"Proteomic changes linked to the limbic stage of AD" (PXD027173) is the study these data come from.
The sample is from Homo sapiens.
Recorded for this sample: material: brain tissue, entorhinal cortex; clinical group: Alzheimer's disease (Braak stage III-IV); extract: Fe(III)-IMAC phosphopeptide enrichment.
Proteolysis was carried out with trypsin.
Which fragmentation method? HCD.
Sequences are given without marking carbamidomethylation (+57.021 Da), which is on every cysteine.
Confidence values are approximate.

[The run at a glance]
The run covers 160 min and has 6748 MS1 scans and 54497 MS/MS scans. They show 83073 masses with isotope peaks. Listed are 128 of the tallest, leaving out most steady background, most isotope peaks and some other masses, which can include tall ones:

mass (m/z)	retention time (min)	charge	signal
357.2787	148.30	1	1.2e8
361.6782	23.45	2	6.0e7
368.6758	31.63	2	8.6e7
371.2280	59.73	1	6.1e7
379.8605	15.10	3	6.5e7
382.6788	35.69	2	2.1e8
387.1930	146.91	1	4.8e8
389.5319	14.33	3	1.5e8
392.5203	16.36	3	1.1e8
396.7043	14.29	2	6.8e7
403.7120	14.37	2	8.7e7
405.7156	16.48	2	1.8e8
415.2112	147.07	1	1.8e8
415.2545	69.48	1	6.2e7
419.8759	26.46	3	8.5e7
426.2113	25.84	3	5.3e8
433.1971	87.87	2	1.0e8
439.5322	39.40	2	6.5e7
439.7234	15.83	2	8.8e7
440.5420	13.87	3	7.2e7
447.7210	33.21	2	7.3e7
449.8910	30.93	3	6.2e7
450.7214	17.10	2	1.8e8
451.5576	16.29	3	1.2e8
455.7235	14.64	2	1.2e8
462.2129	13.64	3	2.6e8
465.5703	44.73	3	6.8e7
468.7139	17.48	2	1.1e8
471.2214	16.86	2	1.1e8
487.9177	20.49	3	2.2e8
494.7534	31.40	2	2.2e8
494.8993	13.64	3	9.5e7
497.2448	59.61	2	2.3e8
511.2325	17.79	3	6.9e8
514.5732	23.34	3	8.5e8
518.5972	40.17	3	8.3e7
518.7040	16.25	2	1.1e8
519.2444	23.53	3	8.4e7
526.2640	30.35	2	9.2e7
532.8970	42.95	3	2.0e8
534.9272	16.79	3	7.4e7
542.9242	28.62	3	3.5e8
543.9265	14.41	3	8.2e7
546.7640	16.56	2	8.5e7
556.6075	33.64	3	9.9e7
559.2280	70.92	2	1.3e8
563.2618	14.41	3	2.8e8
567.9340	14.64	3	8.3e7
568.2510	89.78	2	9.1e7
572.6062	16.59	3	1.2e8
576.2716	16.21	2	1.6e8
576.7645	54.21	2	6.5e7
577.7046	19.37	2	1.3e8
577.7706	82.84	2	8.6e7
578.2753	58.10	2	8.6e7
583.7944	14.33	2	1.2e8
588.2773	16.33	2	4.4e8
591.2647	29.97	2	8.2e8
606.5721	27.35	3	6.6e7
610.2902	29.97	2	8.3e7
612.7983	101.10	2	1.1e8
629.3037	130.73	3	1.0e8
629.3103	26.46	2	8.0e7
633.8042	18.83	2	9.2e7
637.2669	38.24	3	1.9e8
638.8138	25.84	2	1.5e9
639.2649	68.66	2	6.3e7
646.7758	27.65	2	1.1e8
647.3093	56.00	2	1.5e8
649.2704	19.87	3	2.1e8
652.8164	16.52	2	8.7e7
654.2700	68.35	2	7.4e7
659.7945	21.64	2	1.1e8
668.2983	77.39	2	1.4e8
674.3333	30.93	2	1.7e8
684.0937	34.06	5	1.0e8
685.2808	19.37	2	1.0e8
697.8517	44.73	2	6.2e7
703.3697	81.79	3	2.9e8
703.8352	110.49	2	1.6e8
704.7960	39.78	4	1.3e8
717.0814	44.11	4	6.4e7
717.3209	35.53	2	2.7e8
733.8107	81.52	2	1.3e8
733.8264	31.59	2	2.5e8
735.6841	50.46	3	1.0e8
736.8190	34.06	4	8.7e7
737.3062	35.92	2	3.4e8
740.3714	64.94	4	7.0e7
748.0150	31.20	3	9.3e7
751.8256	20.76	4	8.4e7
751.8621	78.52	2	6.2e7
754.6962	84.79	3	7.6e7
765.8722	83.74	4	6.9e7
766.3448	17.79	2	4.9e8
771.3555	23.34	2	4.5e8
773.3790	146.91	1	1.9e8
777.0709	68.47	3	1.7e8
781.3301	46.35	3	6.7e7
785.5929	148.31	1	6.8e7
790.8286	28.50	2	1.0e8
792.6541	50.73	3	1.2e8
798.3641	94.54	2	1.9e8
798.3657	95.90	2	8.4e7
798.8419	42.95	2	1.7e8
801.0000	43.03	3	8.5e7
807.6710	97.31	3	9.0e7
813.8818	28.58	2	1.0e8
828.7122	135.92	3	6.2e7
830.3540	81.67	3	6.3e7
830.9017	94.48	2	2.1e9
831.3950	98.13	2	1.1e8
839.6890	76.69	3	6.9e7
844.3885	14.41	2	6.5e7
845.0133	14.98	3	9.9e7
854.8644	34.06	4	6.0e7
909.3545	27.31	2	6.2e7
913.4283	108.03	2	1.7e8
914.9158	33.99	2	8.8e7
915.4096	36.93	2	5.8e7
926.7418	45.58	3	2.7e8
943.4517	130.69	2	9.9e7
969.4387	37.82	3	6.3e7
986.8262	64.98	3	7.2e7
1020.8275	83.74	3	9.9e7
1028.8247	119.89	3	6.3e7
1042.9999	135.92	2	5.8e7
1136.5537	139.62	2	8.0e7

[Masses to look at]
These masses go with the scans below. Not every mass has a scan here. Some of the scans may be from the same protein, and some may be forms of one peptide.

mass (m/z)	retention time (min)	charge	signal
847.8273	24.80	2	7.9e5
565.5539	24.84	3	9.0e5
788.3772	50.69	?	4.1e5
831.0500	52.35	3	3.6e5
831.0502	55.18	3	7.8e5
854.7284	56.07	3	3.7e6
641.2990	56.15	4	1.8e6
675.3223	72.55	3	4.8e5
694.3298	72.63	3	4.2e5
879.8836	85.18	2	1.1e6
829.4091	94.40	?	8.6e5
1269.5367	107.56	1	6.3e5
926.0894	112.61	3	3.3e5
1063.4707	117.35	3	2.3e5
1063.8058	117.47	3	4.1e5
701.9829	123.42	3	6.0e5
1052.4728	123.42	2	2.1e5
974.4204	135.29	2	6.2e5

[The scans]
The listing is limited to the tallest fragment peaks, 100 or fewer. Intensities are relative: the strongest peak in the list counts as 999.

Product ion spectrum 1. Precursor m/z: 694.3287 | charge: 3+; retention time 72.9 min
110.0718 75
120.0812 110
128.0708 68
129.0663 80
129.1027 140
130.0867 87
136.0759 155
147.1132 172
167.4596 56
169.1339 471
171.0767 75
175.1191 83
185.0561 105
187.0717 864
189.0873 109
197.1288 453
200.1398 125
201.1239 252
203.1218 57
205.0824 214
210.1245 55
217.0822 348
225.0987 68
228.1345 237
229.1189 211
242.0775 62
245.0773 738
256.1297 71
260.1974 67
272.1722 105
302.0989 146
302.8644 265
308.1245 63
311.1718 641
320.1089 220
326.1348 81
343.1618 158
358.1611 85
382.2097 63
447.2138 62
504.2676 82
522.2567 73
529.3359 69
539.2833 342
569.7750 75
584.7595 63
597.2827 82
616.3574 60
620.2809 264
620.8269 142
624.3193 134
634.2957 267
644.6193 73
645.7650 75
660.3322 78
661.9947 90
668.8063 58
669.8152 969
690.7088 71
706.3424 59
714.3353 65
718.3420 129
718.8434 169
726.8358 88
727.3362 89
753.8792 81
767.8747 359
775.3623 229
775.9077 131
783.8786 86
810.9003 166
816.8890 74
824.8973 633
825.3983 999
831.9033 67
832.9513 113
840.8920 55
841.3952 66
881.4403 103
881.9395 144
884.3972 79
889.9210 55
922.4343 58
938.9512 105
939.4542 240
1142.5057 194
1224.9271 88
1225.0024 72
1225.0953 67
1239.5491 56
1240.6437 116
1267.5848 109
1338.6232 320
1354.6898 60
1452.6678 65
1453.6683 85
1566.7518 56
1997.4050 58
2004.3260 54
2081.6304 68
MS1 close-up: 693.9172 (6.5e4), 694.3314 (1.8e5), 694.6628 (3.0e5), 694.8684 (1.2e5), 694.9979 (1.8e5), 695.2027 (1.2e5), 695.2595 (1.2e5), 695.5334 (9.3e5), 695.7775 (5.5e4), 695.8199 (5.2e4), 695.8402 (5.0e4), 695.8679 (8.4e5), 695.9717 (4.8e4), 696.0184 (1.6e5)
Interpreted peaks: 169.1339: a(2) | 187.0717: y(2)-H2O | 197.1288: b(2) | 205.0824: y(2) | 302.0989: y(3)-H2O | 311.1718: int PVN | 320.1089: y(3) | 343.1618: int NID | 358.1611: int IDE | 382.2097: int APVN | 539.2833: int PVNID | 569.7750: b(10) 2+ | 616.3574: b(6)-H3PO4 | 620.8269: b(12)-H3PO4 2+ | 634.2957: b(11) 2+ | 669.8152: b(12) 2+ | 714.3353: b(6) | 718.3420: b(13) 2+ | 718.8434: b(13) 2+ iso1 | 767.8747: b(14) 2+ | 775.9077: b(15)-H3PO4 2+ | 824.8973: b(15) 2+ | 825.3983: b(15) 2+ iso1 | 881.4403: b(16) 2+ | 881.9395: b(16) 2+ iso1 | 938.9512: b(17) 2+ | 939.4542: b(8) | 1240.6437: b(12)-H3PO4 | 1267.5848: b(11) | 1338.6232: b(12)
Top hit: VPPPRS(ph)PQAQEAPVNIDEG
Confidence in the match: confident
Other contenders: none in contention

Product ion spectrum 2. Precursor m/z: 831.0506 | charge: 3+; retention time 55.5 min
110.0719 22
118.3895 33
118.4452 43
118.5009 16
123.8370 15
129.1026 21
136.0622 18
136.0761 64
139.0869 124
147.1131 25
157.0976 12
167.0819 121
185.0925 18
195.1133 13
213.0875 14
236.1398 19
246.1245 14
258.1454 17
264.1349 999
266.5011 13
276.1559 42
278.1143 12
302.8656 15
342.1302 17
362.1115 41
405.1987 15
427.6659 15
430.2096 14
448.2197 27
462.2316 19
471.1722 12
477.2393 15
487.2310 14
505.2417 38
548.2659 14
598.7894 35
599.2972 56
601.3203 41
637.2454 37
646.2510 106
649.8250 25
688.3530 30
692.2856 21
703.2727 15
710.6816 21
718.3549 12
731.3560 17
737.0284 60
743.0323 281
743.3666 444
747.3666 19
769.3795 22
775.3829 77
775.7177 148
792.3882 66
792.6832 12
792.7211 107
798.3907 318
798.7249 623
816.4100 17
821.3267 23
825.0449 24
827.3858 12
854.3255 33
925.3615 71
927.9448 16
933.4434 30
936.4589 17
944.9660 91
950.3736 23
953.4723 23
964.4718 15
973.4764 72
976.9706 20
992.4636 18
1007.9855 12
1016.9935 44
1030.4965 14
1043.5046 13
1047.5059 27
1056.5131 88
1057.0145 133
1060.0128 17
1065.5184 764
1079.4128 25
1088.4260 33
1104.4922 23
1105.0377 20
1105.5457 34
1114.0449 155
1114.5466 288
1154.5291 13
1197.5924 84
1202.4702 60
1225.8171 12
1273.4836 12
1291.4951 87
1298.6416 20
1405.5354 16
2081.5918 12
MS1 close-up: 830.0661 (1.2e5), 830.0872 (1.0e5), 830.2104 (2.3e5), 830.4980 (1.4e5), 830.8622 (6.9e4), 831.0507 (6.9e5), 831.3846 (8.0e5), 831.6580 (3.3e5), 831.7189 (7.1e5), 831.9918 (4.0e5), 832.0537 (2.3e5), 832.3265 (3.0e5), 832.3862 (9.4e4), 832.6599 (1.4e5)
Interpreted peaks: 110.0719: immonium H | 129.1026: y(1)-H2O | 147.1131: y(1) | 157.0976: int PS-CO | 167.0819: b(2)-H3PO4 | 185.0925: int PS | 195.1133: int PP | 258.1454: y(2)-H2O | 264.1349: b(3)-H3PO4 | 276.1559: y(2) | 362.1115: b(3) | 405.1987: y(3) | 448.2197: b(5)-H3PO4 | 477.2393: y(8) 2+ | 505.2417: b(6)-H3PO4 | 548.2659: b(12)-H3PO4 2+ | 598.7894: b(13)-H3PO4 2+ | 599.2972: y(10) 2+ | 601.3203: y(5) | 649.8250: y(11) 2+ | 688.3530: y(6) | 710.6816: y(20) 3+ | 718.3549: y(12) 2+ | 743.0323: y(21) 3+ | 743.3666: y(21) 3+ iso1 | 775.3829: y(22) 3+ | 775.7177: y(22) 3+ iso1 | 798.3907: precursor-H3PO4 3+ | 798.7249: precursor-H3PO4 3+ iso1 | 816.4100: y(7) | 825.0449: precursor-H2O 3+ | 944.9660: y(17) 2+ | 953.4723: y(8) | 964.4718: y(18)-H2O 2+ | 973.4764: y(18) 2+ | 1007.9855: y(19)-H2O 2+ | 1016.9935: y(19) 2+ | 1056.5131: y(20)-H2O 2+ | 1057.0145: y(20)-NH3 2+ | 1065.5184: y(20) 2+ | 1105.0377: y(21)-H2O 2+ | 1105.5457: y(21)-H2O 2+ iso1 | 1114.0449: y(21) 2+ | 1114.5466: y(21) 2+ iso1 | 1197.5924: y(10) | 1298.6416: y(11)
Top hit: S(ph)PPPSGPPSATHTPFHQSPVEEK
Confidence in the match: confident
Other contenders: none in contention

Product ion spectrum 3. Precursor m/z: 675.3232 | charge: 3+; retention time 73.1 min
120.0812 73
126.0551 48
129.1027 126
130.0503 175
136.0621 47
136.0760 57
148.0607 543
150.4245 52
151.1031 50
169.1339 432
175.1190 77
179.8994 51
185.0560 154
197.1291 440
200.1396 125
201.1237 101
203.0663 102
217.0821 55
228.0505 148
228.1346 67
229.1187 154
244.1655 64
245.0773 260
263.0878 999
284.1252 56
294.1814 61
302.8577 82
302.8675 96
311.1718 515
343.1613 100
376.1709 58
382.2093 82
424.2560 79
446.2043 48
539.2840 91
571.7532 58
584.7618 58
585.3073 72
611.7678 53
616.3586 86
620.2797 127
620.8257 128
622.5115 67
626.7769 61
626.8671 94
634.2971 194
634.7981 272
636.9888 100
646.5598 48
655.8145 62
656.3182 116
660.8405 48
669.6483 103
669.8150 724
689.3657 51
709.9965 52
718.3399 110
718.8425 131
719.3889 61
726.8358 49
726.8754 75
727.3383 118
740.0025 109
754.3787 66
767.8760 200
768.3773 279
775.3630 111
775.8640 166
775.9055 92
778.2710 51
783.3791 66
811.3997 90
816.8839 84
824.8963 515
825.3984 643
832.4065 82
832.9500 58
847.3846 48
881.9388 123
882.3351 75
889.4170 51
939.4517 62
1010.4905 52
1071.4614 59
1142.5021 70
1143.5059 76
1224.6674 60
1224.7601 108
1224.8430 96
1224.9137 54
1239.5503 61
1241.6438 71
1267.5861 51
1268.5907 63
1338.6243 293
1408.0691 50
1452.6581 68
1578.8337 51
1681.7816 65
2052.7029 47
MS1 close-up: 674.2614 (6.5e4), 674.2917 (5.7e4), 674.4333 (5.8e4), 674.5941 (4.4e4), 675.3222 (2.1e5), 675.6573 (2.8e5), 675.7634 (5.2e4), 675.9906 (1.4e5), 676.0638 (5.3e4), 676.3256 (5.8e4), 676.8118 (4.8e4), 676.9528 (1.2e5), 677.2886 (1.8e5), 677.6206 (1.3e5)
Against scan 1, this peptide measures about 57.02 Da lighter. Shared peaks include that scan's b(8), b(11), b(11) 2+, b(12), b(12) 2+, b(13) 2+, b(14) 2+ and b(15) 2+. Moved by the same mass: scan 1's y(2) to 148.0607 (y(1) here), y(3) to 263.0878 (y(2) here).
Interpreted peaks: 130.0503: y(1)-H2O | 148.0607: y(1) | 169.1339: a(2) | 197.1291: b(2) | 200.1396: int NI-CO | 201.1237: int ID-CO | 228.1346: int NI | 229.1187: int ID | 245.0773: y(2)-H2O | 263.0878: y(2) | 294.1814: b(3) | 311.1718: int PVN | 343.1613: int NID | 376.1709: y(3) | 382.2093: int APVN | 424.2560: int PVNI | 539.2840: int PVNID | 585.3073: b(11)-H3PO4 2+ | 616.3586: b(6)-H3PO4 | 620.8257: b(12)-H3PO4 2+ | 634.2971: b(11) 2+ | 634.7981: b(11) 2+ iso1 | 669.6483: precursor-NH3 3+ | 669.8150: b(12) 2+ | 718.3399: b(13) 2+ | 718.8425: b(13) 2+ iso1 | 767.8760: b(14) 2+ | 768.3773: y(14)-H3PO4 2+ | 775.9055: b(15)-H3PO4 2+ | 824.8963: b(15) 2+ | 825.3984: b(15) 2+ iso1 | 939.4517: b(8) | 1010.4905: b(9) | 1267.5861: b(11) | 1268.5907: b(11) iso1 | 1338.6243: b(12)
Top hit: VPPPRS(ph)PQAQEAPVNIDE
Confidence in the match: confident
Other contenders: none in contention

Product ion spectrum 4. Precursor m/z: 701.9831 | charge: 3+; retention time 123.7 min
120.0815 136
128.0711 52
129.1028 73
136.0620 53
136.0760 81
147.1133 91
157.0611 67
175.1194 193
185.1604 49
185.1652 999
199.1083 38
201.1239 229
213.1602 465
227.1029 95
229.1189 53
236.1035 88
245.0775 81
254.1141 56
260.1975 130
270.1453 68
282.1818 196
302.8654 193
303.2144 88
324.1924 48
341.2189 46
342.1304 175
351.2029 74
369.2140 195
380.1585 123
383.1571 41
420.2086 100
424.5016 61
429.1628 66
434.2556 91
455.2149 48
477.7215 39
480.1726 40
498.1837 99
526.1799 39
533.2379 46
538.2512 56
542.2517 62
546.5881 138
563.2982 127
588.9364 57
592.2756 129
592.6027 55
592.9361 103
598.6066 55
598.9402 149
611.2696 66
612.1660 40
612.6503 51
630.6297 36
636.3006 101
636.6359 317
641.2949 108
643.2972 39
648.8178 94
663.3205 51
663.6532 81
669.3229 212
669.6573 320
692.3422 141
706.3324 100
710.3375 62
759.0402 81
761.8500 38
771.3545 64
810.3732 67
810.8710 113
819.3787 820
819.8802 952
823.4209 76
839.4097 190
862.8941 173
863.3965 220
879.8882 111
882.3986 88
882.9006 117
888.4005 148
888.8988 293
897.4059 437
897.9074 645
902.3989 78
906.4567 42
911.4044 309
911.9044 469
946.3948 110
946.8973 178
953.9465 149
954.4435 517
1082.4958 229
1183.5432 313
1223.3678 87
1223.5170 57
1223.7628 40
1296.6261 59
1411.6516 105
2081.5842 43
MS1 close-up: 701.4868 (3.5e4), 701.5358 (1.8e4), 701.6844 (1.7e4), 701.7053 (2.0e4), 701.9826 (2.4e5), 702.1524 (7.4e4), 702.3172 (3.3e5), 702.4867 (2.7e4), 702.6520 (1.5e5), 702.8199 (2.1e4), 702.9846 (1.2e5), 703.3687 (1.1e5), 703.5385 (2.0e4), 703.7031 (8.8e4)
Interpreted peaks: 120.0815: immonium F | 175.1194: y(1) | 185.1652: a(2) | 199.1083: int PE-CO | 201.1239: int DL-CO | 213.1602: b(2) | 227.1029: int PE | 229.1189: int DL | 245.0775: int ED | 282.1818: b(3)-H3PO4 | 303.2144: y(2) | 342.1304: int PED | 369.2140: b(4)-H3PO4 | 380.1585: b(3) | 420.2086: y(6) 2+ | 429.1628: int SPED | 434.2556: y(3) | 455.2149: int PEDL | 477.7215: y(7) 2+ | 533.2379: y(8)-NH3 2+ | 563.2982: y(4) | 592.2756: y(9) 2+ | 648.8178: y(10) 2+ | 669.3229: precursor-H3PO4 3+ | 669.6573: precursor-H3PO4 3+ iso1 | 692.3422: y(5) | 706.3324: y(11) 2+ | 710.3375: b(7)-H3PO4 | 761.8500: y(12)-H2O 2+ | 810.3732: y(13)-H2O 2+ | 810.8710: y(13)-NH3 2+ | 819.3787: y(13) 2+ | 819.8802: y(13) 2+ iso1 | 823.4209: b(8)-H3PO4 | 839.4097: y(6) | 862.8941: y(14) 2+ | 863.3965: y(14) 2+ iso1 | 897.4059: y(15)-H3PO4 2+ | 897.9074: y(15)-H3PO4 2+ iso1 | 946.3948: y(15) 2+ | 946.8973: y(15) 2+ iso1 | 953.9465: y(16)-H3PO4 2+ | 954.4435: y(7) | 1082.4958: y(8) | 1183.5432: y(9) | 1296.6261: y(10) | 1411.6516: y(11)
Top hit: VLS(ph)SPEDLTQDFEEMKR
Confidence in the match: fairly confident
Other contenders: none in contention

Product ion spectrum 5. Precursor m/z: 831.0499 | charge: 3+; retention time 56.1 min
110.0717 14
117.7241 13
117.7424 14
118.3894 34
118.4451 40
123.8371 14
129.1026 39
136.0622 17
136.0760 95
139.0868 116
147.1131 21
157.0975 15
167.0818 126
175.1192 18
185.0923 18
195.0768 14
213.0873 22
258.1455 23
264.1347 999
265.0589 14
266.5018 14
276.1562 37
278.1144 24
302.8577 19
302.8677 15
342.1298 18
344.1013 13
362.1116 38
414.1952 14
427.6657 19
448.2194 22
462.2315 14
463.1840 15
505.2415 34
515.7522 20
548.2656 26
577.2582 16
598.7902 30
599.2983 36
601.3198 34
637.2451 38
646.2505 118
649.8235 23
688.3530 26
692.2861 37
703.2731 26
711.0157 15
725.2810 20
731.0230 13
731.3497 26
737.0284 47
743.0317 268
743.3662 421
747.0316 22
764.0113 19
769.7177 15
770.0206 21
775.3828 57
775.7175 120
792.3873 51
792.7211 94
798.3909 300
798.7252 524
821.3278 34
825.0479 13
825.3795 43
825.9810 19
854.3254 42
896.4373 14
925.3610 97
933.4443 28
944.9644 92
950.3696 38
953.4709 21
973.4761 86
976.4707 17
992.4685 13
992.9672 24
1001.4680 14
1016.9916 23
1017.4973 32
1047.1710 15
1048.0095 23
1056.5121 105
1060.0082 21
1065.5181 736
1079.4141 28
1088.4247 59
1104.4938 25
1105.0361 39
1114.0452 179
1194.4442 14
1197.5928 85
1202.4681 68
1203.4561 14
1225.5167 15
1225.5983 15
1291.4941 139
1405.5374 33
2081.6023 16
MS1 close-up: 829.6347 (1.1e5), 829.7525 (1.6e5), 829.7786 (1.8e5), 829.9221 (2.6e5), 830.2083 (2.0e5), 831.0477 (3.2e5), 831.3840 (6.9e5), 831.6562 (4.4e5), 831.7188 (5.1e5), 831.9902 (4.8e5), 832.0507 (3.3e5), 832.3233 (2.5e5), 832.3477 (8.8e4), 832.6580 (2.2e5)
The same precursor as scan 2. Shared peaks include that scan's y(11) 2+, y(17) 2+, y(18) 2+, y(19) 2+, y(20) 2+, y(21) 2+, y(21) 3+ and y(22) 3+.
Interpreted peaks: 110.0717: immonium H | 129.1026: y(1)-H2O | 147.1131: y(1) | 157.0975: int PS-CO | 167.0818: b(2)-H3PO4 | 185.0923: int PS | 258.1455: y(2)-H2O | 264.1347: b(3)-H3PO4 | 265.0589: b(2) | 276.1562: y(2) | 344.1013: b(3)-H2O | 362.1116: b(3) | 448.2194: b(5)-H3PO4 | 505.2415: b(6)-H3PO4 | 548.2656: b(12)-H3PO4 2+ | 598.7902: b(13)-H3PO4 2+ | 599.2983: y(10) 2+ | 601.3198: y(5) | 649.8235: y(11) 2+ | 688.3530: y(6) | 743.0317: y(21) 3+ | 743.3662: y(21) 3+ iso1 | 775.3828: y(22) 3+ | 775.7175: y(22) 3+ iso1 | 798.3909: precursor-H3PO4 3+ | 798.7252: precursor-H3PO4 3+ iso1 | 825.0479: precursor-H2O 3+ | 825.3795: precursor-NH3 3+ | 896.4373: y(16) 2+ | 944.9644: y(17) 2+ | 953.4709: y(8) | 973.4761: y(18) 2+ | 1016.9916: y(19) 2+ | 1017.4973: y(19) 2+ iso1 | 1056.5121: y(20)-H2O 2+ | 1065.5181: y(20) 2+ | 1105.0361: y(21)-H2O 2+ | 1114.0452: y(21) 2+ | 1197.5928: y(10)
Top hit: S(ph)PPPSGPPSATHTPFHQSPVEEK
Confidence in the match: confident
Other contenders: none in contention

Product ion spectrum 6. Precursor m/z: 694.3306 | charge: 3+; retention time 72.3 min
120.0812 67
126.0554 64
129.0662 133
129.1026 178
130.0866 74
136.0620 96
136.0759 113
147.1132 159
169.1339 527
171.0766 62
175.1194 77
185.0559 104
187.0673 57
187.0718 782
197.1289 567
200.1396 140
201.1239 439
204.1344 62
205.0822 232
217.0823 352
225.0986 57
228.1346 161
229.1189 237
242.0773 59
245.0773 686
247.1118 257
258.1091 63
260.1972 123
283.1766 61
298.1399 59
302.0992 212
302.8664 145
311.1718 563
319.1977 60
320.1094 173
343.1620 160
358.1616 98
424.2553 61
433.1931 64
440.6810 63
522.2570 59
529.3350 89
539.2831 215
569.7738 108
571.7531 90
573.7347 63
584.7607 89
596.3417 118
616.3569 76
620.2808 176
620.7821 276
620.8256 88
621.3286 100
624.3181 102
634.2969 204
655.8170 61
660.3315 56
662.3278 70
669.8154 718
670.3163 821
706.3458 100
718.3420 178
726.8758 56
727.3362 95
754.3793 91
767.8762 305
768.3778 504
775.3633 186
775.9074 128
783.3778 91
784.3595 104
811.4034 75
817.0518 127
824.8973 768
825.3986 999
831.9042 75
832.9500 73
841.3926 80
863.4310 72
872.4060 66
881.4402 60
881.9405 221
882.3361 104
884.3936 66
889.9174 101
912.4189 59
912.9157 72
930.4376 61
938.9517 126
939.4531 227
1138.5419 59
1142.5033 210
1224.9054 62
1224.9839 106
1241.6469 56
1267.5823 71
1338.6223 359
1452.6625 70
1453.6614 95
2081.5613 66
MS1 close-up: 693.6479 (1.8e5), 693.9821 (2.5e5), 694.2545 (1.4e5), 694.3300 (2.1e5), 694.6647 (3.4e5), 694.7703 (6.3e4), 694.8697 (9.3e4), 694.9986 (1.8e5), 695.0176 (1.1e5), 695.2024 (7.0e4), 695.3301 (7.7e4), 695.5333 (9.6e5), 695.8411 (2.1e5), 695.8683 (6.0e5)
Same precursor as scan 1. Recurring here: that scan's b(12) 2+, b(13) 2+, b(14) 2+, b(15) 2+, b(16) 2+, b(17) 2+, y(2) and y(3).
Interpreted peaks: 169.1339: a(2) | 187.0718: y(2)-H2O | 197.1289: b(2) | 205.0822: y(2) | 298.1399: int EAP | 302.0992: y(3)-H2O | 311.1718: int PVN | 320.1094: y(3) | 343.1620: int NID | 358.1616: int IDE | 424.2553: int PVNI | 433.1931: y(4) | 539.2831: int PVNID | 569.7738: b(10) 2+ | 616.3569: b(6)-H3PO4 | 620.8256: b(12)-H3PO4 2+ | 621.3286: b(12)-H3PO4 2+ iso1 | 634.2969: b(11) 2+ | 669.8154: b(12) 2+ | 670.3163: b(12) 2+ iso1 | 718.3420: b(13) 2+ | 767.8762: b(14) 2+ | 768.3778: b(14) 2+ iso1 | 775.9074: b(15)-H3PO4 2+ | 824.8973: b(15) 2+ | 825.3986: b(15) 2+ iso1 | 881.4402: b(16) 2+ | 930.4376: b(17)-NH3 2+ | 938.9517: b(17) 2+ | 939.4531: b(8) | 1138.5419: b(10) | 1267.5823: b(11) | 1338.6223: b(12)
Top hit: VPPPRS(ph)PQAQEAPVNIDEG
Confidence in the match: confident
Other contenders: none in contention

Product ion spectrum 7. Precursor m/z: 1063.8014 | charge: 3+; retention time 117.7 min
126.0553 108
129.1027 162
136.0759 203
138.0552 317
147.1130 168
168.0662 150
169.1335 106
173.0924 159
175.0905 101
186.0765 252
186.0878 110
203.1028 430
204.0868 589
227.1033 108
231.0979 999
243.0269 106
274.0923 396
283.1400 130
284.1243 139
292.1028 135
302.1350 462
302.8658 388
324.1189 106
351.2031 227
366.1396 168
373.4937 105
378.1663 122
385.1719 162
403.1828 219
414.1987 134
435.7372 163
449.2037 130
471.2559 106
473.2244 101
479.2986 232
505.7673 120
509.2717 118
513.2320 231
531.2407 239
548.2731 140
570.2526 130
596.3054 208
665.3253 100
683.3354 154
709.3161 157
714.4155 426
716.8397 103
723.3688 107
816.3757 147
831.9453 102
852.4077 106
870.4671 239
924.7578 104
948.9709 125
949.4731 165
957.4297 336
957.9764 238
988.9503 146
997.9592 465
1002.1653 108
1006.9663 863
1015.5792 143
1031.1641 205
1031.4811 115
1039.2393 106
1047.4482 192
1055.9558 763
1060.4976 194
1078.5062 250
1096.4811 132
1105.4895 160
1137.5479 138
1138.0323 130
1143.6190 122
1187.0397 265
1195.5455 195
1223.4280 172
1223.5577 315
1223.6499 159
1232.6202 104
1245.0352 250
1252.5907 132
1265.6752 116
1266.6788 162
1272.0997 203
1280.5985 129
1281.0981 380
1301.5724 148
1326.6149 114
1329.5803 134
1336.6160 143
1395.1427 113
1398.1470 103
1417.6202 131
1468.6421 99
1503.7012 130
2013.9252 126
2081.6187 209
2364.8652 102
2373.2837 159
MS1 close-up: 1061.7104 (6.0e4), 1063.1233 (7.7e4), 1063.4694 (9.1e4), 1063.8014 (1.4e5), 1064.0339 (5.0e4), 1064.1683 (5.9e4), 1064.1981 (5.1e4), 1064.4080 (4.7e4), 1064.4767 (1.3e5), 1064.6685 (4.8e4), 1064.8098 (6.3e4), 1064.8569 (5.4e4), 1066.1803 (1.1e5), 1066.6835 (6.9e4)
Interpreted peaks: 129.1027: y(1)-H2O | 136.0759: immonium Y | 147.1130: y(1) | 173.0924: int AT | 186.0878: int QG | 203.1028: a(2) | 231.0979: b(2) | 284.1243: b(3)-H2O | 302.1350: b(3) | 351.2031: y(3) | 378.1663: int DYV | 385.1719: b(4)-H2O | 403.1828: b(4) | 414.1987: int QGLD | 449.2037: int GLDY | 479.2986: y(4) | 513.2320: b(5)-H2O | 531.2407: b(5) | 570.2526: b(6)-H2O | 683.3354: b(7)-H2O | 709.3161: y(12) 2+ | 723.3688: y(6) | 816.3757: b(8) | 852.4077: y(7) | 1006.9663: y(19)-H3PO4 2+ | 1047.4482: y(19)-NH3 2+ | 1055.9558: y(19) 2+ | 1060.4976: b(10)-H2O | 1078.5062: b(10) | 1096.4811: y(20)-H2O 2+ | 1105.4895: y(20) 2+ | 1138.0323: y(21)-H3PO4 2+ | 1195.5455: y(22)-H3PO4 2+ | 1280.5985: y(24)-H3PO4 2+ | 1281.0981: y(24)-H3PO4 2+ iso1 | 1329.5803: y(24) 2+ | 1395.1427: y(26)-H3PO4 2+ | 1417.6202: y(12)
Top hit: TEATQGLDYVPSAGTIS(ph)PTSS(ph)LEEDKGFK as its M+1 isotope
Confidence in the match: tentative
Other contenders: TEATQGLDYVPSAGTIS(ph)PTS(ph)SLEEDKGFK as its M+1 isotope, doubtful; TEATQGLDYVPSAGTIS(ph)PT(ph)SSLEEDKGFK as its M+1 isotope, doubtful
The fragments leave the site open.

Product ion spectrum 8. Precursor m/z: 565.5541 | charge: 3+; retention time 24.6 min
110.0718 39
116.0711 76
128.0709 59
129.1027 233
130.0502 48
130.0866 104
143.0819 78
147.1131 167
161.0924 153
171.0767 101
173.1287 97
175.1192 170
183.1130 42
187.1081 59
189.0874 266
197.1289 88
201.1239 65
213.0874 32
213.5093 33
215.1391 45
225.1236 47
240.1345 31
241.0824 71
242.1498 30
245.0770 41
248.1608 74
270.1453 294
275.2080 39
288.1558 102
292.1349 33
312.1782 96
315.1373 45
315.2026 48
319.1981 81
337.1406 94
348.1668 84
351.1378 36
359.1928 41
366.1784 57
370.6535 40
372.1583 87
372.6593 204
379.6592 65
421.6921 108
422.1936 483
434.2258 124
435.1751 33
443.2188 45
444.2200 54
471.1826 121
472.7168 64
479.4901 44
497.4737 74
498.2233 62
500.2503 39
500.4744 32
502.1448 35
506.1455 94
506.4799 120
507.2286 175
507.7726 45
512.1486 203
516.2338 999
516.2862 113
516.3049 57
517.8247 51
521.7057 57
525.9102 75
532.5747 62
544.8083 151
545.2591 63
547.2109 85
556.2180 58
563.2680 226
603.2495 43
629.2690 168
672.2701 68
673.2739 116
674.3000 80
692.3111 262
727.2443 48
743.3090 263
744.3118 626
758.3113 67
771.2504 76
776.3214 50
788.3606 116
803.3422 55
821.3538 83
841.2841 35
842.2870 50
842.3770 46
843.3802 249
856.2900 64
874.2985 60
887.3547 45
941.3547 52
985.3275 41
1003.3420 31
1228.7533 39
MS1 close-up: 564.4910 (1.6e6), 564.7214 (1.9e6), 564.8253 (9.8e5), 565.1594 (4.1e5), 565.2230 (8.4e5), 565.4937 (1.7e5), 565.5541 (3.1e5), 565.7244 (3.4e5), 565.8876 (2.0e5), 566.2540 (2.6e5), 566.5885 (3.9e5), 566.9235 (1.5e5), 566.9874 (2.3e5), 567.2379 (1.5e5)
Interpreted peaks: 110.0718: immonium H | 116.0711: y(2)-NH3 2+ | 129.1027: y(1)-H2O | 130.0866: y(1)-NH3 | 147.1131: y(1) | 201.1239: a(2) | 248.1608: y(2) | 319.1981: y(3) | 348.1668: b(3)-H2O | 366.1784: b(3) | 434.2258: y(4) | 545.2591: y(5)-H2O | 563.2680: y(5) | 674.3000: y(6)-H2O | 692.3111: y(6) | 727.2443: b(6)-H2O | 776.3214: b(7)-H3PO4 | 803.3422: y(7)-H2O | 821.3538: y(7) | 856.2900: b(7)-H2O | 874.2985: b(7) | 985.3275: b(8)-H2O | 1003.3420: b(8)
Top hit: EVHPS(ph)DEEEEDATK
Confidence in the match: confident
Other contenders: none in contention

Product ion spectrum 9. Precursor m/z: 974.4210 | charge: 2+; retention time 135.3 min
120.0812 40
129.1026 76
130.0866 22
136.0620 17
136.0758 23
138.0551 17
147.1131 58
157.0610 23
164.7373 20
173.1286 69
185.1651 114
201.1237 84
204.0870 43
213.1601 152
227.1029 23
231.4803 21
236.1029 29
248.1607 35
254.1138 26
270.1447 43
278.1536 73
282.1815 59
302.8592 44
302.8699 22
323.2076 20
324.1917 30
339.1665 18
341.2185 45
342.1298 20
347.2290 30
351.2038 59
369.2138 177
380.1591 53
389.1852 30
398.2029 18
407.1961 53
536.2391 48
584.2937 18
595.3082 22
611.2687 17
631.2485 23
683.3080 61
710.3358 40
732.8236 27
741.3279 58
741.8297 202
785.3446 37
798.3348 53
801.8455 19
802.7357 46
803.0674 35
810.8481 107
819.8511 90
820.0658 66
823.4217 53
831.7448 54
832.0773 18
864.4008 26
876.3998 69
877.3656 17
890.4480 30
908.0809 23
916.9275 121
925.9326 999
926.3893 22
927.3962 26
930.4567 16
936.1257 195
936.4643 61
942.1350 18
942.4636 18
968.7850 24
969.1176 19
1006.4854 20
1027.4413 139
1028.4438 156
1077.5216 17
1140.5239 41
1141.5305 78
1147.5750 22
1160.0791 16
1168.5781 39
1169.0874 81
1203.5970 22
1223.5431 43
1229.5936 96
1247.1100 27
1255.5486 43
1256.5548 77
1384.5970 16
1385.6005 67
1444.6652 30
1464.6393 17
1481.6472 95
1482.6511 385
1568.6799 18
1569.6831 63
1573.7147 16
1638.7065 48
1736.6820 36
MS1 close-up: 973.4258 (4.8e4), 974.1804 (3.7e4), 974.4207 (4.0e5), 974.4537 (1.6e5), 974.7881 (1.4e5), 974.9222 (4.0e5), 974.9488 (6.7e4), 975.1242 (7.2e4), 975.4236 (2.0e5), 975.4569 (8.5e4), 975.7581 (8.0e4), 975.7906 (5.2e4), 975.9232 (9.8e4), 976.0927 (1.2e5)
Against scan 4, the neutral mass is about 156.10 Da lighter. The peaks in common include scan 4's b(2) and b(3). Shifted by that mass: scan 4's y(2) to 147.1131 (y(1) here), y(3) to 278.1536 (y(2) here), y(4) to 407.1961 (y(3) here), y(5) to 536.2391 (y(4) here), y(6) to 683.3080 (y(5) here).
Interpreted peaks: 120.0812: immonium F | 129.1026: y(1)-H2O | 130.0866: y(1)-NH3 | 147.1131: y(1) | 185.1651: a(2) | 213.1601: b(2) | 278.1536: y(2) | 282.1815: b(3)-H3PO4 | 342.1298: int PED | 369.2138: b(4)-H3PO4 | 380.1591: b(3) | 389.1852: y(3)-H2O | 407.1961: y(3) | 536.2391: y(4) | 595.3082: b(6)-H3PO4 | 683.3080: y(5) | 710.3358: b(7)-H3PO4 | 741.3279: y(12) 2+ | 798.3348: y(6) | 823.4217: b(8)-H3PO4 | 926.3893: y(7) | 927.3962: y(7) iso1 | 1027.4413: y(8) | 1028.4438: y(8) iso1 | 1140.5239: y(9) | 1255.5486: y(10) | 1384.5970: y(11) | 1481.6472: y(12) | 1568.6799: y(13)
Top hit: VLS(ph)SPEDLTQDFEEMK
Confidence in the match: confident
Other contenders: none in contention

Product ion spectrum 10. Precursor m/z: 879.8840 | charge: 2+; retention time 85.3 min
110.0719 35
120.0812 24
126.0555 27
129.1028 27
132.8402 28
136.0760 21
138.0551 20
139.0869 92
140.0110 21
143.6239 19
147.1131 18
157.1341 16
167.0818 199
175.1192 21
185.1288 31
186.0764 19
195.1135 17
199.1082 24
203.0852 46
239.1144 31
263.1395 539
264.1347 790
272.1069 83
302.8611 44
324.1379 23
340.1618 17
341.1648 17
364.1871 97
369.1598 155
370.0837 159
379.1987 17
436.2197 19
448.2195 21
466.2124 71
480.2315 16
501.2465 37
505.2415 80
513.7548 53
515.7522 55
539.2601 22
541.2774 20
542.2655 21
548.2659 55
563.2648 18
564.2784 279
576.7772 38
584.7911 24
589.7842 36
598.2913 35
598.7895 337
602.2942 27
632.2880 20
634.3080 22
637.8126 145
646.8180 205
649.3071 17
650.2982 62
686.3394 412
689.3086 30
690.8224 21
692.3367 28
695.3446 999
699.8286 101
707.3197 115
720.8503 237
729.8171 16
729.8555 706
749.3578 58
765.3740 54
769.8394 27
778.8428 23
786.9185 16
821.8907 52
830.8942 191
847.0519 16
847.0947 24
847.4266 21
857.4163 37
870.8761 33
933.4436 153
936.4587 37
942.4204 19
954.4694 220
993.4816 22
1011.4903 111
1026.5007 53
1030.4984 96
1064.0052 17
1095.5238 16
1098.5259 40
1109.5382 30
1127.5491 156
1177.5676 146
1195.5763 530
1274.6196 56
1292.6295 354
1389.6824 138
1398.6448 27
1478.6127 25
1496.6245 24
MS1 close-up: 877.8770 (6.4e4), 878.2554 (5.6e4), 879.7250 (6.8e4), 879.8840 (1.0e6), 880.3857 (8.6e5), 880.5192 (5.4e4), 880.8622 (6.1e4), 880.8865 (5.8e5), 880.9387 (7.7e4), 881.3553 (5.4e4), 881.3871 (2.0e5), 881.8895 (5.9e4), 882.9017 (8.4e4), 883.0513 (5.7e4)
Interpreted peaks: 110.0719: immonium H | 120.0812: immonium F | 195.1135: int PP | 199.1082: int TP | 203.0852: b(2) | 239.1144: int TH | 263.1395: y(2) | 272.1069: b(3)-H3PO4 | 340.1618: int THT | 364.1871: y(3) | 369.1598: b(4)-H3PO4 | 370.0837: b(3) | 379.1987: int PPPS | 436.2197: int PPPSG | 466.2124: b(5)-H3PO4 | 501.2465: y(4) | 563.2648: b(6)-H3PO4 | 598.2913: y(12) 2+ | 602.2942: y(5) | 637.8126: y(13)-H2O 2+ | 646.8180: y(13) 2+ | 649.3071: b(14)-H3PO4 2+ | 650.2982: b(7)-H3PO4 | 686.3394: y(14)-H2O 2+ | 695.3446: y(14) 2+ | 699.8286: b(15)-H3PO4 2+ | 707.3197: b(8)-H3PO4 | 729.8555: y(15)-H3PO4 2+ | 765.3740: y(16)-H3PO4 2+ | 769.8394: y(15)-H2O 2+ | 778.8428: y(15) 2+ | 830.8942: precursor-H3PO4 2+ | 857.4163: y(8) | 870.8761: precursor-H2O 2+ | 936.4587: y(9)-H2O | 954.4694: y(9) | 993.4816: y(10)-H2O | 1011.4903: y(10) | 1098.5259: y(11) | 1177.5676: y(12)-H2O | 1195.5763: y(12) | 1274.6196: y(13)-H2O | 1292.6295: y(13) | 1389.6824: y(14) | 1398.6448: b(15)-H3PO4 | 1478.6127: b(15)-H2O | 1496.6245: b(15)
Top hit: MAS(ph)PPPSGPPSATHTPF
Confidence in the match: confident
Other contenders: none in contention

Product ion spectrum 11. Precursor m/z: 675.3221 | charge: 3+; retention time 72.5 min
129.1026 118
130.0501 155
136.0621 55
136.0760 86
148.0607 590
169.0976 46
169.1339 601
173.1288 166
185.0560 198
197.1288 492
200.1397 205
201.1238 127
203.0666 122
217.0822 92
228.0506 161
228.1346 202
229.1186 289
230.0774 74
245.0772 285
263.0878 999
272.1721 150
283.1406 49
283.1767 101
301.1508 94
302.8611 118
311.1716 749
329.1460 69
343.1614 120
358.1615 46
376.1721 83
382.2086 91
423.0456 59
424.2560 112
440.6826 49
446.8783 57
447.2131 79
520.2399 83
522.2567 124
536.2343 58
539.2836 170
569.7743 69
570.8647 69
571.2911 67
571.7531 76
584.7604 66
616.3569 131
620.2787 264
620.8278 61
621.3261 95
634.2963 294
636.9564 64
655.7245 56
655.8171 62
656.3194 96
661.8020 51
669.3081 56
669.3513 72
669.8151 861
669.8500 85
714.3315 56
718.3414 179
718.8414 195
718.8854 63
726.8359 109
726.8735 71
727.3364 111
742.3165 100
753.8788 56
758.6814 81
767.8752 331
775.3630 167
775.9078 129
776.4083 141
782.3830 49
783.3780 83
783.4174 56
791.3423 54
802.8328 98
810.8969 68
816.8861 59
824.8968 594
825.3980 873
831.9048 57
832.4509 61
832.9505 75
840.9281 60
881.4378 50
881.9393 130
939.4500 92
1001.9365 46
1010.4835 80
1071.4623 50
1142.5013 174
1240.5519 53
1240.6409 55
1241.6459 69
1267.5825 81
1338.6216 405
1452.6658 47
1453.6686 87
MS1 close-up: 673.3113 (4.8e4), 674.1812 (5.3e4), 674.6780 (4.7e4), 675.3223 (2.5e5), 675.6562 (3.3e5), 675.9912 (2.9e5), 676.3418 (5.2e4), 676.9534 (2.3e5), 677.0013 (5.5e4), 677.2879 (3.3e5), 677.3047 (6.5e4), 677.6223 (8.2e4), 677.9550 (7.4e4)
Same precursor as scan 3. The peaks in common include scan 3's b(12), b(12) 2+, b(13) 2+, b(14) 2+, b(15) 2+, y(1), y(2) and y(3).
Interpreted peaks: 130.0501: y(1)-H2O | 148.0607: y(1) | 169.0976: int AP | 169.1339: a(2) | 197.1288: b(2) | 200.1397: int NI-CO | 201.1238: int ID-CO | 228.1346: int NI | 229.1186: int ID | 245.0772: y(2)-H2O | 263.0878: y(2) | 311.1716: int PVN | 329.1460: int AQE | 343.1614: int NID | 358.1615: y(3)-H2O | 376.1721: y(3) | 382.2086: int APVN | 424.2560: int PVNI | 539.2836: int PVNID | 569.7743: b(10) 2+ | 616.3569: b(6)-H3PO4 | 620.8278: b(12)-H3PO4 2+ | 634.2963: b(11) 2+ | 669.3513: b(13)-H3PO4 2+ | 669.8151: b(12) 2+ | 669.8500: b(13)-H3PO4 2+ iso1 | 714.3315: b(6) | 718.3414: b(13) 2+ | 718.8414: b(13) 2+ iso1 | 718.8854: b(14)-H3PO4 2+ | 767.8752: b(14) 2+ | 775.9078: b(15)-H3PO4 2+ | 776.4083: b(15)-H3PO4 2+ iso1 | 824.8968: b(15) 2+ | 825.3980: b(15) 2+ iso1 | 832.4509: b(16)-H3PO4 2+ | 832.9505: b(16)-H3PO4 2+ iso1 | 881.4378: b(16) 2+ | 939.4500: b(8) | 1010.4835: b(9) | 1240.6409: b(12)-H3PO4 | 1241.6459: b(12)-H3PO4 iso1 | 1267.5825: b(11) | 1338.6216: b(12)
Top hit: VPPPRS(ph)PQAQEAPVNIDE
Confidence in the match: confident
Other contenders: none in contention

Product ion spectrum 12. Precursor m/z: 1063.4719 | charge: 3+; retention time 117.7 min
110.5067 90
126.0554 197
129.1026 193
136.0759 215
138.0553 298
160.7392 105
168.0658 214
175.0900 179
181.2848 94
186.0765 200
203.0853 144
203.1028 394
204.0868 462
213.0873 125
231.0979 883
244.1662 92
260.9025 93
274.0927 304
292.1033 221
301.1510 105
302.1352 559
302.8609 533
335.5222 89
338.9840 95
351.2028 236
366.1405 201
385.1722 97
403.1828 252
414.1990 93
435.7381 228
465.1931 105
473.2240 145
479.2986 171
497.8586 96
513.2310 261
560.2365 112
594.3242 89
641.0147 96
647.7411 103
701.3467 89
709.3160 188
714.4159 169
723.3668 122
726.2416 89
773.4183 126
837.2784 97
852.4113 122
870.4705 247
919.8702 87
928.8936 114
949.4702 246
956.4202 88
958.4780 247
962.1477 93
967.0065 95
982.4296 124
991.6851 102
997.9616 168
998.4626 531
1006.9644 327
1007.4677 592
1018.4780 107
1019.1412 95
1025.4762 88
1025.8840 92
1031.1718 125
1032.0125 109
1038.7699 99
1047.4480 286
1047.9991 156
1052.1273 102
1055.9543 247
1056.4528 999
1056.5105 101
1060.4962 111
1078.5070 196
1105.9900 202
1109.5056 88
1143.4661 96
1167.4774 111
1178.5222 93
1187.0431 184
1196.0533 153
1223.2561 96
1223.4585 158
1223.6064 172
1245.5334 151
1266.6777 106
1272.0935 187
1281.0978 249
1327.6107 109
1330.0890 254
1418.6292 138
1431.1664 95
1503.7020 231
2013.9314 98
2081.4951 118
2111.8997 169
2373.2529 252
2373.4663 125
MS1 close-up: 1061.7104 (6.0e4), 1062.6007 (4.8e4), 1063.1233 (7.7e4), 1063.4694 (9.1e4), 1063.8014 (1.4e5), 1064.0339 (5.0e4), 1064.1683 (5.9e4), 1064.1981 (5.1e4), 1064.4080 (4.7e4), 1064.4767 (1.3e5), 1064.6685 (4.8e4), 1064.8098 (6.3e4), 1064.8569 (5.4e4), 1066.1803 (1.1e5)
Interpreted peaks: 129.1026: y(1)-H2O | 136.0759: immonium Y | 203.1028: a(2) | 213.0873: b(2)-H2O | 231.0979: b(2) | 301.1510: int ATQ | 302.1352: b(3) | 351.2028: y(3) | 385.1722: b(4)-H2O | 403.1828: b(4) | 414.1990: int QGLD | 479.2986: y(4) | 513.2310: b(5)-H2O | 594.3242: y(5) | 701.3467: b(7) | 709.3160: y(12) 2+ | 723.3668: y(6) | 852.4113: y(7) | 1006.9644: y(19)-H3PO4 2+ | 1007.4677: y(19)-H3PO4 2+ iso1 | 1047.4480: y(19)-NH3 2+ | 1055.9543: y(19) 2+ | 1060.4962: b(10)-H2O | 1078.5070: b(10)
Top hit: TEATQGLDYVPSAGTIS(ph)PTS(ph)SLEEDKGFK
Confidence in the match: doubtful
Other contenders: TEATQGLDYVPSAGTIS(ph)PTSS(ph)LEEDKGFK, doubtful; TEATQGLDYVPSAGTIS(ph)PT(ph)SSLEEDKGFK, doubtful
The fragments leave the site open.

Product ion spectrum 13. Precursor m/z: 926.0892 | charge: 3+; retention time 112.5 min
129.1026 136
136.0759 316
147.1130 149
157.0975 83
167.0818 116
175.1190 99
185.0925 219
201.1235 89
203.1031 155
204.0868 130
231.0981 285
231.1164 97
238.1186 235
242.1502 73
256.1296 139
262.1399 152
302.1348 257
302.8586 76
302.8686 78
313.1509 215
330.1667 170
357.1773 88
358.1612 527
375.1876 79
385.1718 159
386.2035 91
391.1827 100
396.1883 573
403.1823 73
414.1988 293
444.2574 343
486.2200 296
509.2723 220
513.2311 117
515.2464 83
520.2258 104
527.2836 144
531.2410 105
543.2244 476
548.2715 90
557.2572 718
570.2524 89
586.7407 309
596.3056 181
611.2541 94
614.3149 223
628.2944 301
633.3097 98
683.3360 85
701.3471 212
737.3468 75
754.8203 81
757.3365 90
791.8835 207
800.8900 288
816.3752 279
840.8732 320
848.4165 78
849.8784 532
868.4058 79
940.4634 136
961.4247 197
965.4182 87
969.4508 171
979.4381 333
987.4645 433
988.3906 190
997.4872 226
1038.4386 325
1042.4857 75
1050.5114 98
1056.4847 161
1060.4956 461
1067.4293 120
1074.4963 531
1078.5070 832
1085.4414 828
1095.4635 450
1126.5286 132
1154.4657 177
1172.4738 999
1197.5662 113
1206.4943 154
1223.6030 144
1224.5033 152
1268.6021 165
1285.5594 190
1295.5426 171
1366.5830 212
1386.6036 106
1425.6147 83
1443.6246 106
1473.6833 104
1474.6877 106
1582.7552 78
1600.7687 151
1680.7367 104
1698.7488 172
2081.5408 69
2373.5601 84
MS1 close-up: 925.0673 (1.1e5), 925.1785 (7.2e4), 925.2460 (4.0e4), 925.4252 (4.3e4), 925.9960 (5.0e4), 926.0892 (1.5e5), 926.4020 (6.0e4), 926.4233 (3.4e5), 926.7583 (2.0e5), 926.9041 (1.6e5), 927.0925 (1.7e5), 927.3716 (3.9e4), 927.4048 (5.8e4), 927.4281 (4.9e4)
Interpreted peaks: 129.1026: y(1)-H2O | 136.0759: immonium Y | 147.1130: y(1) | 157.0975: int PS-CO | 167.0818: int PS-H2O | 185.0925: int PS | 201.1235: int IS | 203.1031: a(2) | 231.0981: b(2) | 238.1186: int PSA-H2O | 256.1296: int PSA | 262.1399: y(2) | 302.1348: b(3) | 313.1509: int PSAG | 375.1876: a(4) | 385.1718: b(4)-H2O | 391.1827: y(3) | 403.1823: b(4) | 414.1988: int QGLD | 513.2311: b(5)-H2O | 520.2258: y(4) | 527.2836: int PSAGTI | 531.2410: b(5) | 543.2244: y(9) 2+ | 570.2524: b(6)-H2O | 586.7407: y(10) 2+ | 633.3097: y(5) | 683.3360: b(7)-H2O | 701.3471: b(7) | 800.8900: y(16)-H3PO4 2+ | 816.3752: b(8) | 840.8732: y(16)-H2O 2+ | 849.8784: y(16) 2+ | 961.4247: b(9)-H2O | 979.4381: b(9) | 987.4645: y(9)-H3PO4 | 988.3906: y(8) | 1050.5114: a(10) | 1060.4956: b(10)-H2O | 1067.4293: y(9)-H2O | 1074.4963: y(10)-H3PO4 | 1078.5070: b(10) | 1085.4414: y(9) | 1154.4657: y(10)-H2O | 1172.4738: y(10) | 1285.5594: y(11) | 1386.6036: y(12) | 1425.6147: y(13)-H2O | 1443.6246: y(13) | 1473.6833: b(15)-H2O | 1474.6877: b(15)-H2O iso1 | 1600.7687: y(16)-H3PO4 | 1680.7367: y(16)-H2O | 1698.7488: y(16)
Top hit: TEATQGLDYVPSAGTISPTSS(ph)LEEDK
Confidence in the match: tentative
Other contenders: TEATQGLDYVPSAGTISPTS(ph)SLEEDK, doubtful; TEATQGLDYVPSAGTISPT(ph)SSLEEDK, doubtful
The fragments leave the site open.

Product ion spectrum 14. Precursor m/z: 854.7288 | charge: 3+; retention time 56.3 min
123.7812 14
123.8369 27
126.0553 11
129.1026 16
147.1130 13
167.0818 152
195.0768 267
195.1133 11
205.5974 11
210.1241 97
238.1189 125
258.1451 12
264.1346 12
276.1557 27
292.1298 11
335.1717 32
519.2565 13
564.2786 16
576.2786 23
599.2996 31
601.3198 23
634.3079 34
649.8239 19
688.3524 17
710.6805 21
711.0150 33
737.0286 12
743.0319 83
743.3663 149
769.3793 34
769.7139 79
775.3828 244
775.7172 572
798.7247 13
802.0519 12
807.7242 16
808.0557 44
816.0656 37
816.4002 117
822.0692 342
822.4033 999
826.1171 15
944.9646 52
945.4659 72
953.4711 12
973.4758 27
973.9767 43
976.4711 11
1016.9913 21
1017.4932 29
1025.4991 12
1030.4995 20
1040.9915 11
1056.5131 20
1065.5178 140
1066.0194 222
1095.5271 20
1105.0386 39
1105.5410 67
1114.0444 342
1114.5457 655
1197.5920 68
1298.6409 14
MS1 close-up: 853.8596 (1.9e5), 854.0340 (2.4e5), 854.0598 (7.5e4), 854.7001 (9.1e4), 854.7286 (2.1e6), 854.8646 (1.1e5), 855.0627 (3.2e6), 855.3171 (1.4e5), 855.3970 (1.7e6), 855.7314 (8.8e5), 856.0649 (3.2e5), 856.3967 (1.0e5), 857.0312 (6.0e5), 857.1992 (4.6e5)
Against scan 2, the neutral mass is about 71.03 Da heavier. Shared peaks include that scan's y(11) 2+, y(17) 2+, y(18) 2+, y(19) 2+, y(20) 2+, y(21) 2+, y(21) 3+ and y(22) 3+.
Interpreted peaks: 129.1026: y(1)-H2O | 147.1130: y(1) | 238.1189: b(3)-H3PO4 | 258.1451: y(2)-H2O | 276.1557: y(2) | 335.1717: b(4)-H3PO4 | 519.2565: b(6)-H3PO4 | 576.2786: b(7)-H3PO4 | 599.2996: y(10) 2+ | 601.3198: y(5) | 634.3079: b(14)-H3PO4 2+ | 649.8239: y(11) 2+ | 688.3524: y(6) | 743.0319: y(21) 3+ | 743.3663: y(21) 3+ iso1 | 775.3828: y(22) 3+ | 775.7172: y(22) 3+ iso1 | 822.0692: precursor-H3PO4 3+ | 944.9646: y(17) 2+ | 945.4659: y(17) 2+ iso1 | 953.4711: y(8) | 973.4758: y(18) 2+ | 973.9767: y(18) 2+ iso1 | 1016.9913: y(19) 2+ | 1017.4932: y(19) 2+ iso1 | 1030.4995: b(21)-H3PO4 2+ | 1056.5131: y(20)-H2O 2+ | 1065.5178: y(20) 2+ | 1066.0194: y(20) 2+ iso1 | 1105.0386: y(21)-H2O 2+ | 1105.5410: y(21)-NH3 2+ | 1114.0444: y(21) 2+ | 1114.5457: y(21) 2+ iso1 | 1197.5920: y(10) | 1298.6409: y(11)
Top hit: AS(ph)PPPSGPPSATHTPFHQSPVEEK
Confidence in the match: confident
Other contenders: none in contention

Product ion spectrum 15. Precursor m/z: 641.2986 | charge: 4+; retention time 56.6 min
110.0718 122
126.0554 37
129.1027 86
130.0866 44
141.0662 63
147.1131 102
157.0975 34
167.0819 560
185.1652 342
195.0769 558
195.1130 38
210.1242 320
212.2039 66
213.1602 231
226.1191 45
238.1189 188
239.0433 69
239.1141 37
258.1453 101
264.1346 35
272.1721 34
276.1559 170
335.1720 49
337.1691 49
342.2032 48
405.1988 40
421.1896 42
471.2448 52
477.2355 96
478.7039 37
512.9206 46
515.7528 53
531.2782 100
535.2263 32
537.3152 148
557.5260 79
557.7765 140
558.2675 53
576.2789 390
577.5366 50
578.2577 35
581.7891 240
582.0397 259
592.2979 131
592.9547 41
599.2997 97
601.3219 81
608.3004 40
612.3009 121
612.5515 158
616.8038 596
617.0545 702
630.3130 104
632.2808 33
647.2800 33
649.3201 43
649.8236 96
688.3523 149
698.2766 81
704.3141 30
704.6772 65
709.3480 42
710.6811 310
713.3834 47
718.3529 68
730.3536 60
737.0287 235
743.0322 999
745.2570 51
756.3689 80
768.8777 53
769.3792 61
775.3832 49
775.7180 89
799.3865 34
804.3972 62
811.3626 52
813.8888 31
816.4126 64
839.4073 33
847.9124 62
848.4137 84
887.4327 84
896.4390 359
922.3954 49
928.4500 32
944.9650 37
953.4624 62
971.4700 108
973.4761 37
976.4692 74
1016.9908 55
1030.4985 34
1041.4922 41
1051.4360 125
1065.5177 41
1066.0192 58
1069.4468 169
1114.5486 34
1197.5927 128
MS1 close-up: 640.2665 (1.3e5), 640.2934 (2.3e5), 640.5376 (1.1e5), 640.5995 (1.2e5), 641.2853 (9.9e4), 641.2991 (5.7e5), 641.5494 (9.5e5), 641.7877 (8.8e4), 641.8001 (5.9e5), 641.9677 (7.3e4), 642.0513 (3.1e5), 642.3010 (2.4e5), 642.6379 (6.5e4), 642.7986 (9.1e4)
Same neutral mass as scan 14, in a different charge state and at about the same time. Shared peaks include that scan's y(10) 2+, y(11) 2+, y(17) 2+, y(18) 2+, y(19) 2+, y(20) 2+, y(21) 3+ and y(22) 3+.
Interpreted peaks: 110.0718: immonium H | 129.1027: y(1)-H2O | 130.0866: y(1)-NH3 | 141.0662: b(2)-H3PO4 | 147.1131: y(1) | 195.1130: int PP | 238.1189: b(3)-H3PO4 | 239.0433: b(2) | 239.1141: int TH | 258.1453: y(2)-H2O | 276.1559: y(2) | 335.1720: b(4)-H3PO4 | 405.1988: y(3) | 477.2355: y(8) 2+ | 512.9206: y(13) 3+ | 557.5260: y(21) 4+ | 557.7765: y(21) 4+ iso1 | 576.2789: b(7)-H3PO4 | 581.7891: y(22) 4+ | 582.0397: y(22) 4+ iso1 | 599.2997: y(10) 2+ | 601.3219: y(5) | 616.8038: precursor-H3PO4 4+ | 617.0545: precursor-H3PO4 4+ iso1 | 630.3130: y(17) 3+ | 649.3201: y(18) 3+ | 649.8236: y(11) 2+ | 688.3523: y(6) | 709.3480: y(12)-H2O 2+ | 710.6811: y(20) 3+ | 718.3529: y(12) 2+ | 743.0322: y(21) 3+ | 756.3689: b(16)-H3PO4 2+ | 768.8777: y(13) 2+ | 769.3792: y(13) 2+ iso1 | 775.3832: y(22) 3+ | 775.7180: y(22) 3+ iso1 | 799.3865: y(7)-NH3 | 804.3972: y(14) 2+ | 816.4126: y(7) | 847.9124: y(15) 2+ | 848.4137: y(15) 2+ iso1 | 887.4327: y(16)-H2O 2+ | 896.4390: y(16) 2+ | 928.4500: b(11)-H3PO4 | 944.9650: y(17) 2+ | 953.4624: y(8) | 973.4761: y(18) 2+ | 1016.9908: y(19) 2+ | 1030.4985: b(21)-H3PO4 2+ | 1065.5177: y(20) 2+ | 1066.0192: y(20) 2+ iso1 | 1197.5927: y(10)
Top hit: AS(ph)PPPSGPPSATHTPFHQSPVEEK
Confidence in the match: confident
Other contenders: none in contention

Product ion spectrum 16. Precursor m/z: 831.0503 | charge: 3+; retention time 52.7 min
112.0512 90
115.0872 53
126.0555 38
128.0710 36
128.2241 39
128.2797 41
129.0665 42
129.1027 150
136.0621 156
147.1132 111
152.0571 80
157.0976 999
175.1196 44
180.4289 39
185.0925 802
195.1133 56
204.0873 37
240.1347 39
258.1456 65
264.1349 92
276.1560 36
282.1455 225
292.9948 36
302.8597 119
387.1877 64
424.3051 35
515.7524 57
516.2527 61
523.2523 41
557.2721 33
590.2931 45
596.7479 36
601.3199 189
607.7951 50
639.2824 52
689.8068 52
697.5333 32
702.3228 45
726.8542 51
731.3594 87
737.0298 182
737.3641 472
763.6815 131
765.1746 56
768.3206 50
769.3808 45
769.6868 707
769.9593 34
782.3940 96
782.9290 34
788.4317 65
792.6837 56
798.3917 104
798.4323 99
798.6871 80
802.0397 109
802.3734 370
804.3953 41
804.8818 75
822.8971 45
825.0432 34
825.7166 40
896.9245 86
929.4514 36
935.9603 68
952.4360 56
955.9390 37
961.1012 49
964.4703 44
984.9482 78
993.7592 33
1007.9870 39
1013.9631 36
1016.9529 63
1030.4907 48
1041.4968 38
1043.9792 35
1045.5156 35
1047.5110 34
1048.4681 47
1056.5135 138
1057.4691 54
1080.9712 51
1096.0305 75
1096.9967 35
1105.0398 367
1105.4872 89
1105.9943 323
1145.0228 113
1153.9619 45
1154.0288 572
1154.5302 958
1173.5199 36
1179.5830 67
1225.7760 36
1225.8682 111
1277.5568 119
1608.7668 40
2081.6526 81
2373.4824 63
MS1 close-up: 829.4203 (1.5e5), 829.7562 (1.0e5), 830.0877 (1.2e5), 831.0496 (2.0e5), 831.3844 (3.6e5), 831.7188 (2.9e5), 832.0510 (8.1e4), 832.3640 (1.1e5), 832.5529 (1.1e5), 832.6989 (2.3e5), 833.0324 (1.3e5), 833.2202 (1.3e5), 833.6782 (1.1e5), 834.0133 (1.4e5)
The same precursor as scan 2, but 3 min earlier. A modification may sit on another residue here, which would move the fragments between the two sites. Recurring here: scan 2's y(1), y(2) and y(5).
Interpreted peaks: 129.1027: y(1)-H2O | 147.1132: y(1) | 157.0976: a(2) | 185.0925: b(2) | 195.1133: int PP | 258.1456: y(2)-H2O | 264.1349: b(3)-H2O | 276.1560: y(2) | 282.1455: b(3) | 387.1877: y(3)-H2O | 523.2523: b(6) | 557.2721: b(12) 2+ | 590.2931: y(10)-H3PO4 2+ | 601.3199: y(5) | 607.7951: b(13) 2+ | 639.2824: y(10) 2+ | 689.8068: y(11) 2+ | 768.3206: y(6) | 769.6868: y(21) 3+ | 798.3917: b(16) 2+ | 802.0397: y(22) 3+ | 804.3953: b(9) | 825.0432: precursor-H2O 3+ | 896.9245: b(18)-H3PO4 2+ | 935.9603: y(17)-H3PO4 2+ | 964.4703: y(18)-H3PO4 2+ | 984.9482: y(17) 2+ | 1007.9870: y(19)-H3PO4 2+ | 1043.9792: b(20) 2+ | 1048.4681: y(19)-NH3 2+ | 1056.5135: y(20)-H3PO4 2+ | 1096.9967: y(20)-NH3 2+ | 1105.0398: y(21)-H3PO4 2+ | 1145.0228: y(21)-H2O 2+ | 1154.0288: y(21) 2+ | 1154.5302: y(21) 2+ iso1 | 1179.5830: y(10)-H3PO4 | 1277.5568: y(10)
Top hit: SPPPSGPPSATHTPFHQS(ph)PVEEK
Confidence in the match: confident
Other contenders: none in contention

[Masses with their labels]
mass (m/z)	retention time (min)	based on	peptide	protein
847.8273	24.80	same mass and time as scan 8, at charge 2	EVHPS(ph)DEEEEDATK	MAP1A
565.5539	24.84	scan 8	EVHPS(ph)DEEEEDATK	MAP1A
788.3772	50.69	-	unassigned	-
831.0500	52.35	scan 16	SPPPSGPPSATHTPFHQS(ph)PVEEK	MAP1A
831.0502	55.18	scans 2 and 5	S(ph)PPPSGPPSATHTPFHQSPVEEK	MAP1A
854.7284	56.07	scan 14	AS(ph)PPPSGPPSATHTPFHQSPVEEK	MAP1A
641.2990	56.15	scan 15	AS(ph)PPPSGPPSATHTPFHQSPVEEK	MAP1A
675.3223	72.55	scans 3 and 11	VPPPRS(ph)PQAQEAPVNIDE	MAP1A
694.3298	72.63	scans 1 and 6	VPPPRS(ph)PQAQEAPVNIDEG	MAP1A
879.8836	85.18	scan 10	MAS(ph)PPPSGPPSATHTPF	MAP1A
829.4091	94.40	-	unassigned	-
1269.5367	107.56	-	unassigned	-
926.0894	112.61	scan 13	TEATQGLDYVPSAGTISPTSS(ph)LEEDK (site uncertain)	MAP1A
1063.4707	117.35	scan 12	TEATQGLDYVPSAGTIS(ph)PTS(ph)SLEEDKGFK (only a guess)	MAP1A, if the peptide is right
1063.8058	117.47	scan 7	TEATQGLDYVPSAGTIS(ph)PTSS(ph)LEEDKGFK as its M+1 isotope (site uncertain)	MAP1A
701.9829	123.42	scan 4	VLS(ph)SPEDLTQDFEEMKR	MAP1A
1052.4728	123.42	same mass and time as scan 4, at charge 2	VLS(ph)SPEDLTQDFEEMKR	MAP1A
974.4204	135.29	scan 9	VLS(ph)SPEDLTQDFEEMK	MAP1A

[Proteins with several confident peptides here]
- Scans 1, 2, 3, 4, 5, 6, 7, 8, 9, 10, 11, 13, 14, 15 and 16: 10 peptides of Microtubule-associated protein 1A (MAP1A, P78559). These scans cover residues 524-540, 663-676, 880-908, 994-1018 and 1064-1082 of its 2803 residues. Scan 12 may belong here too.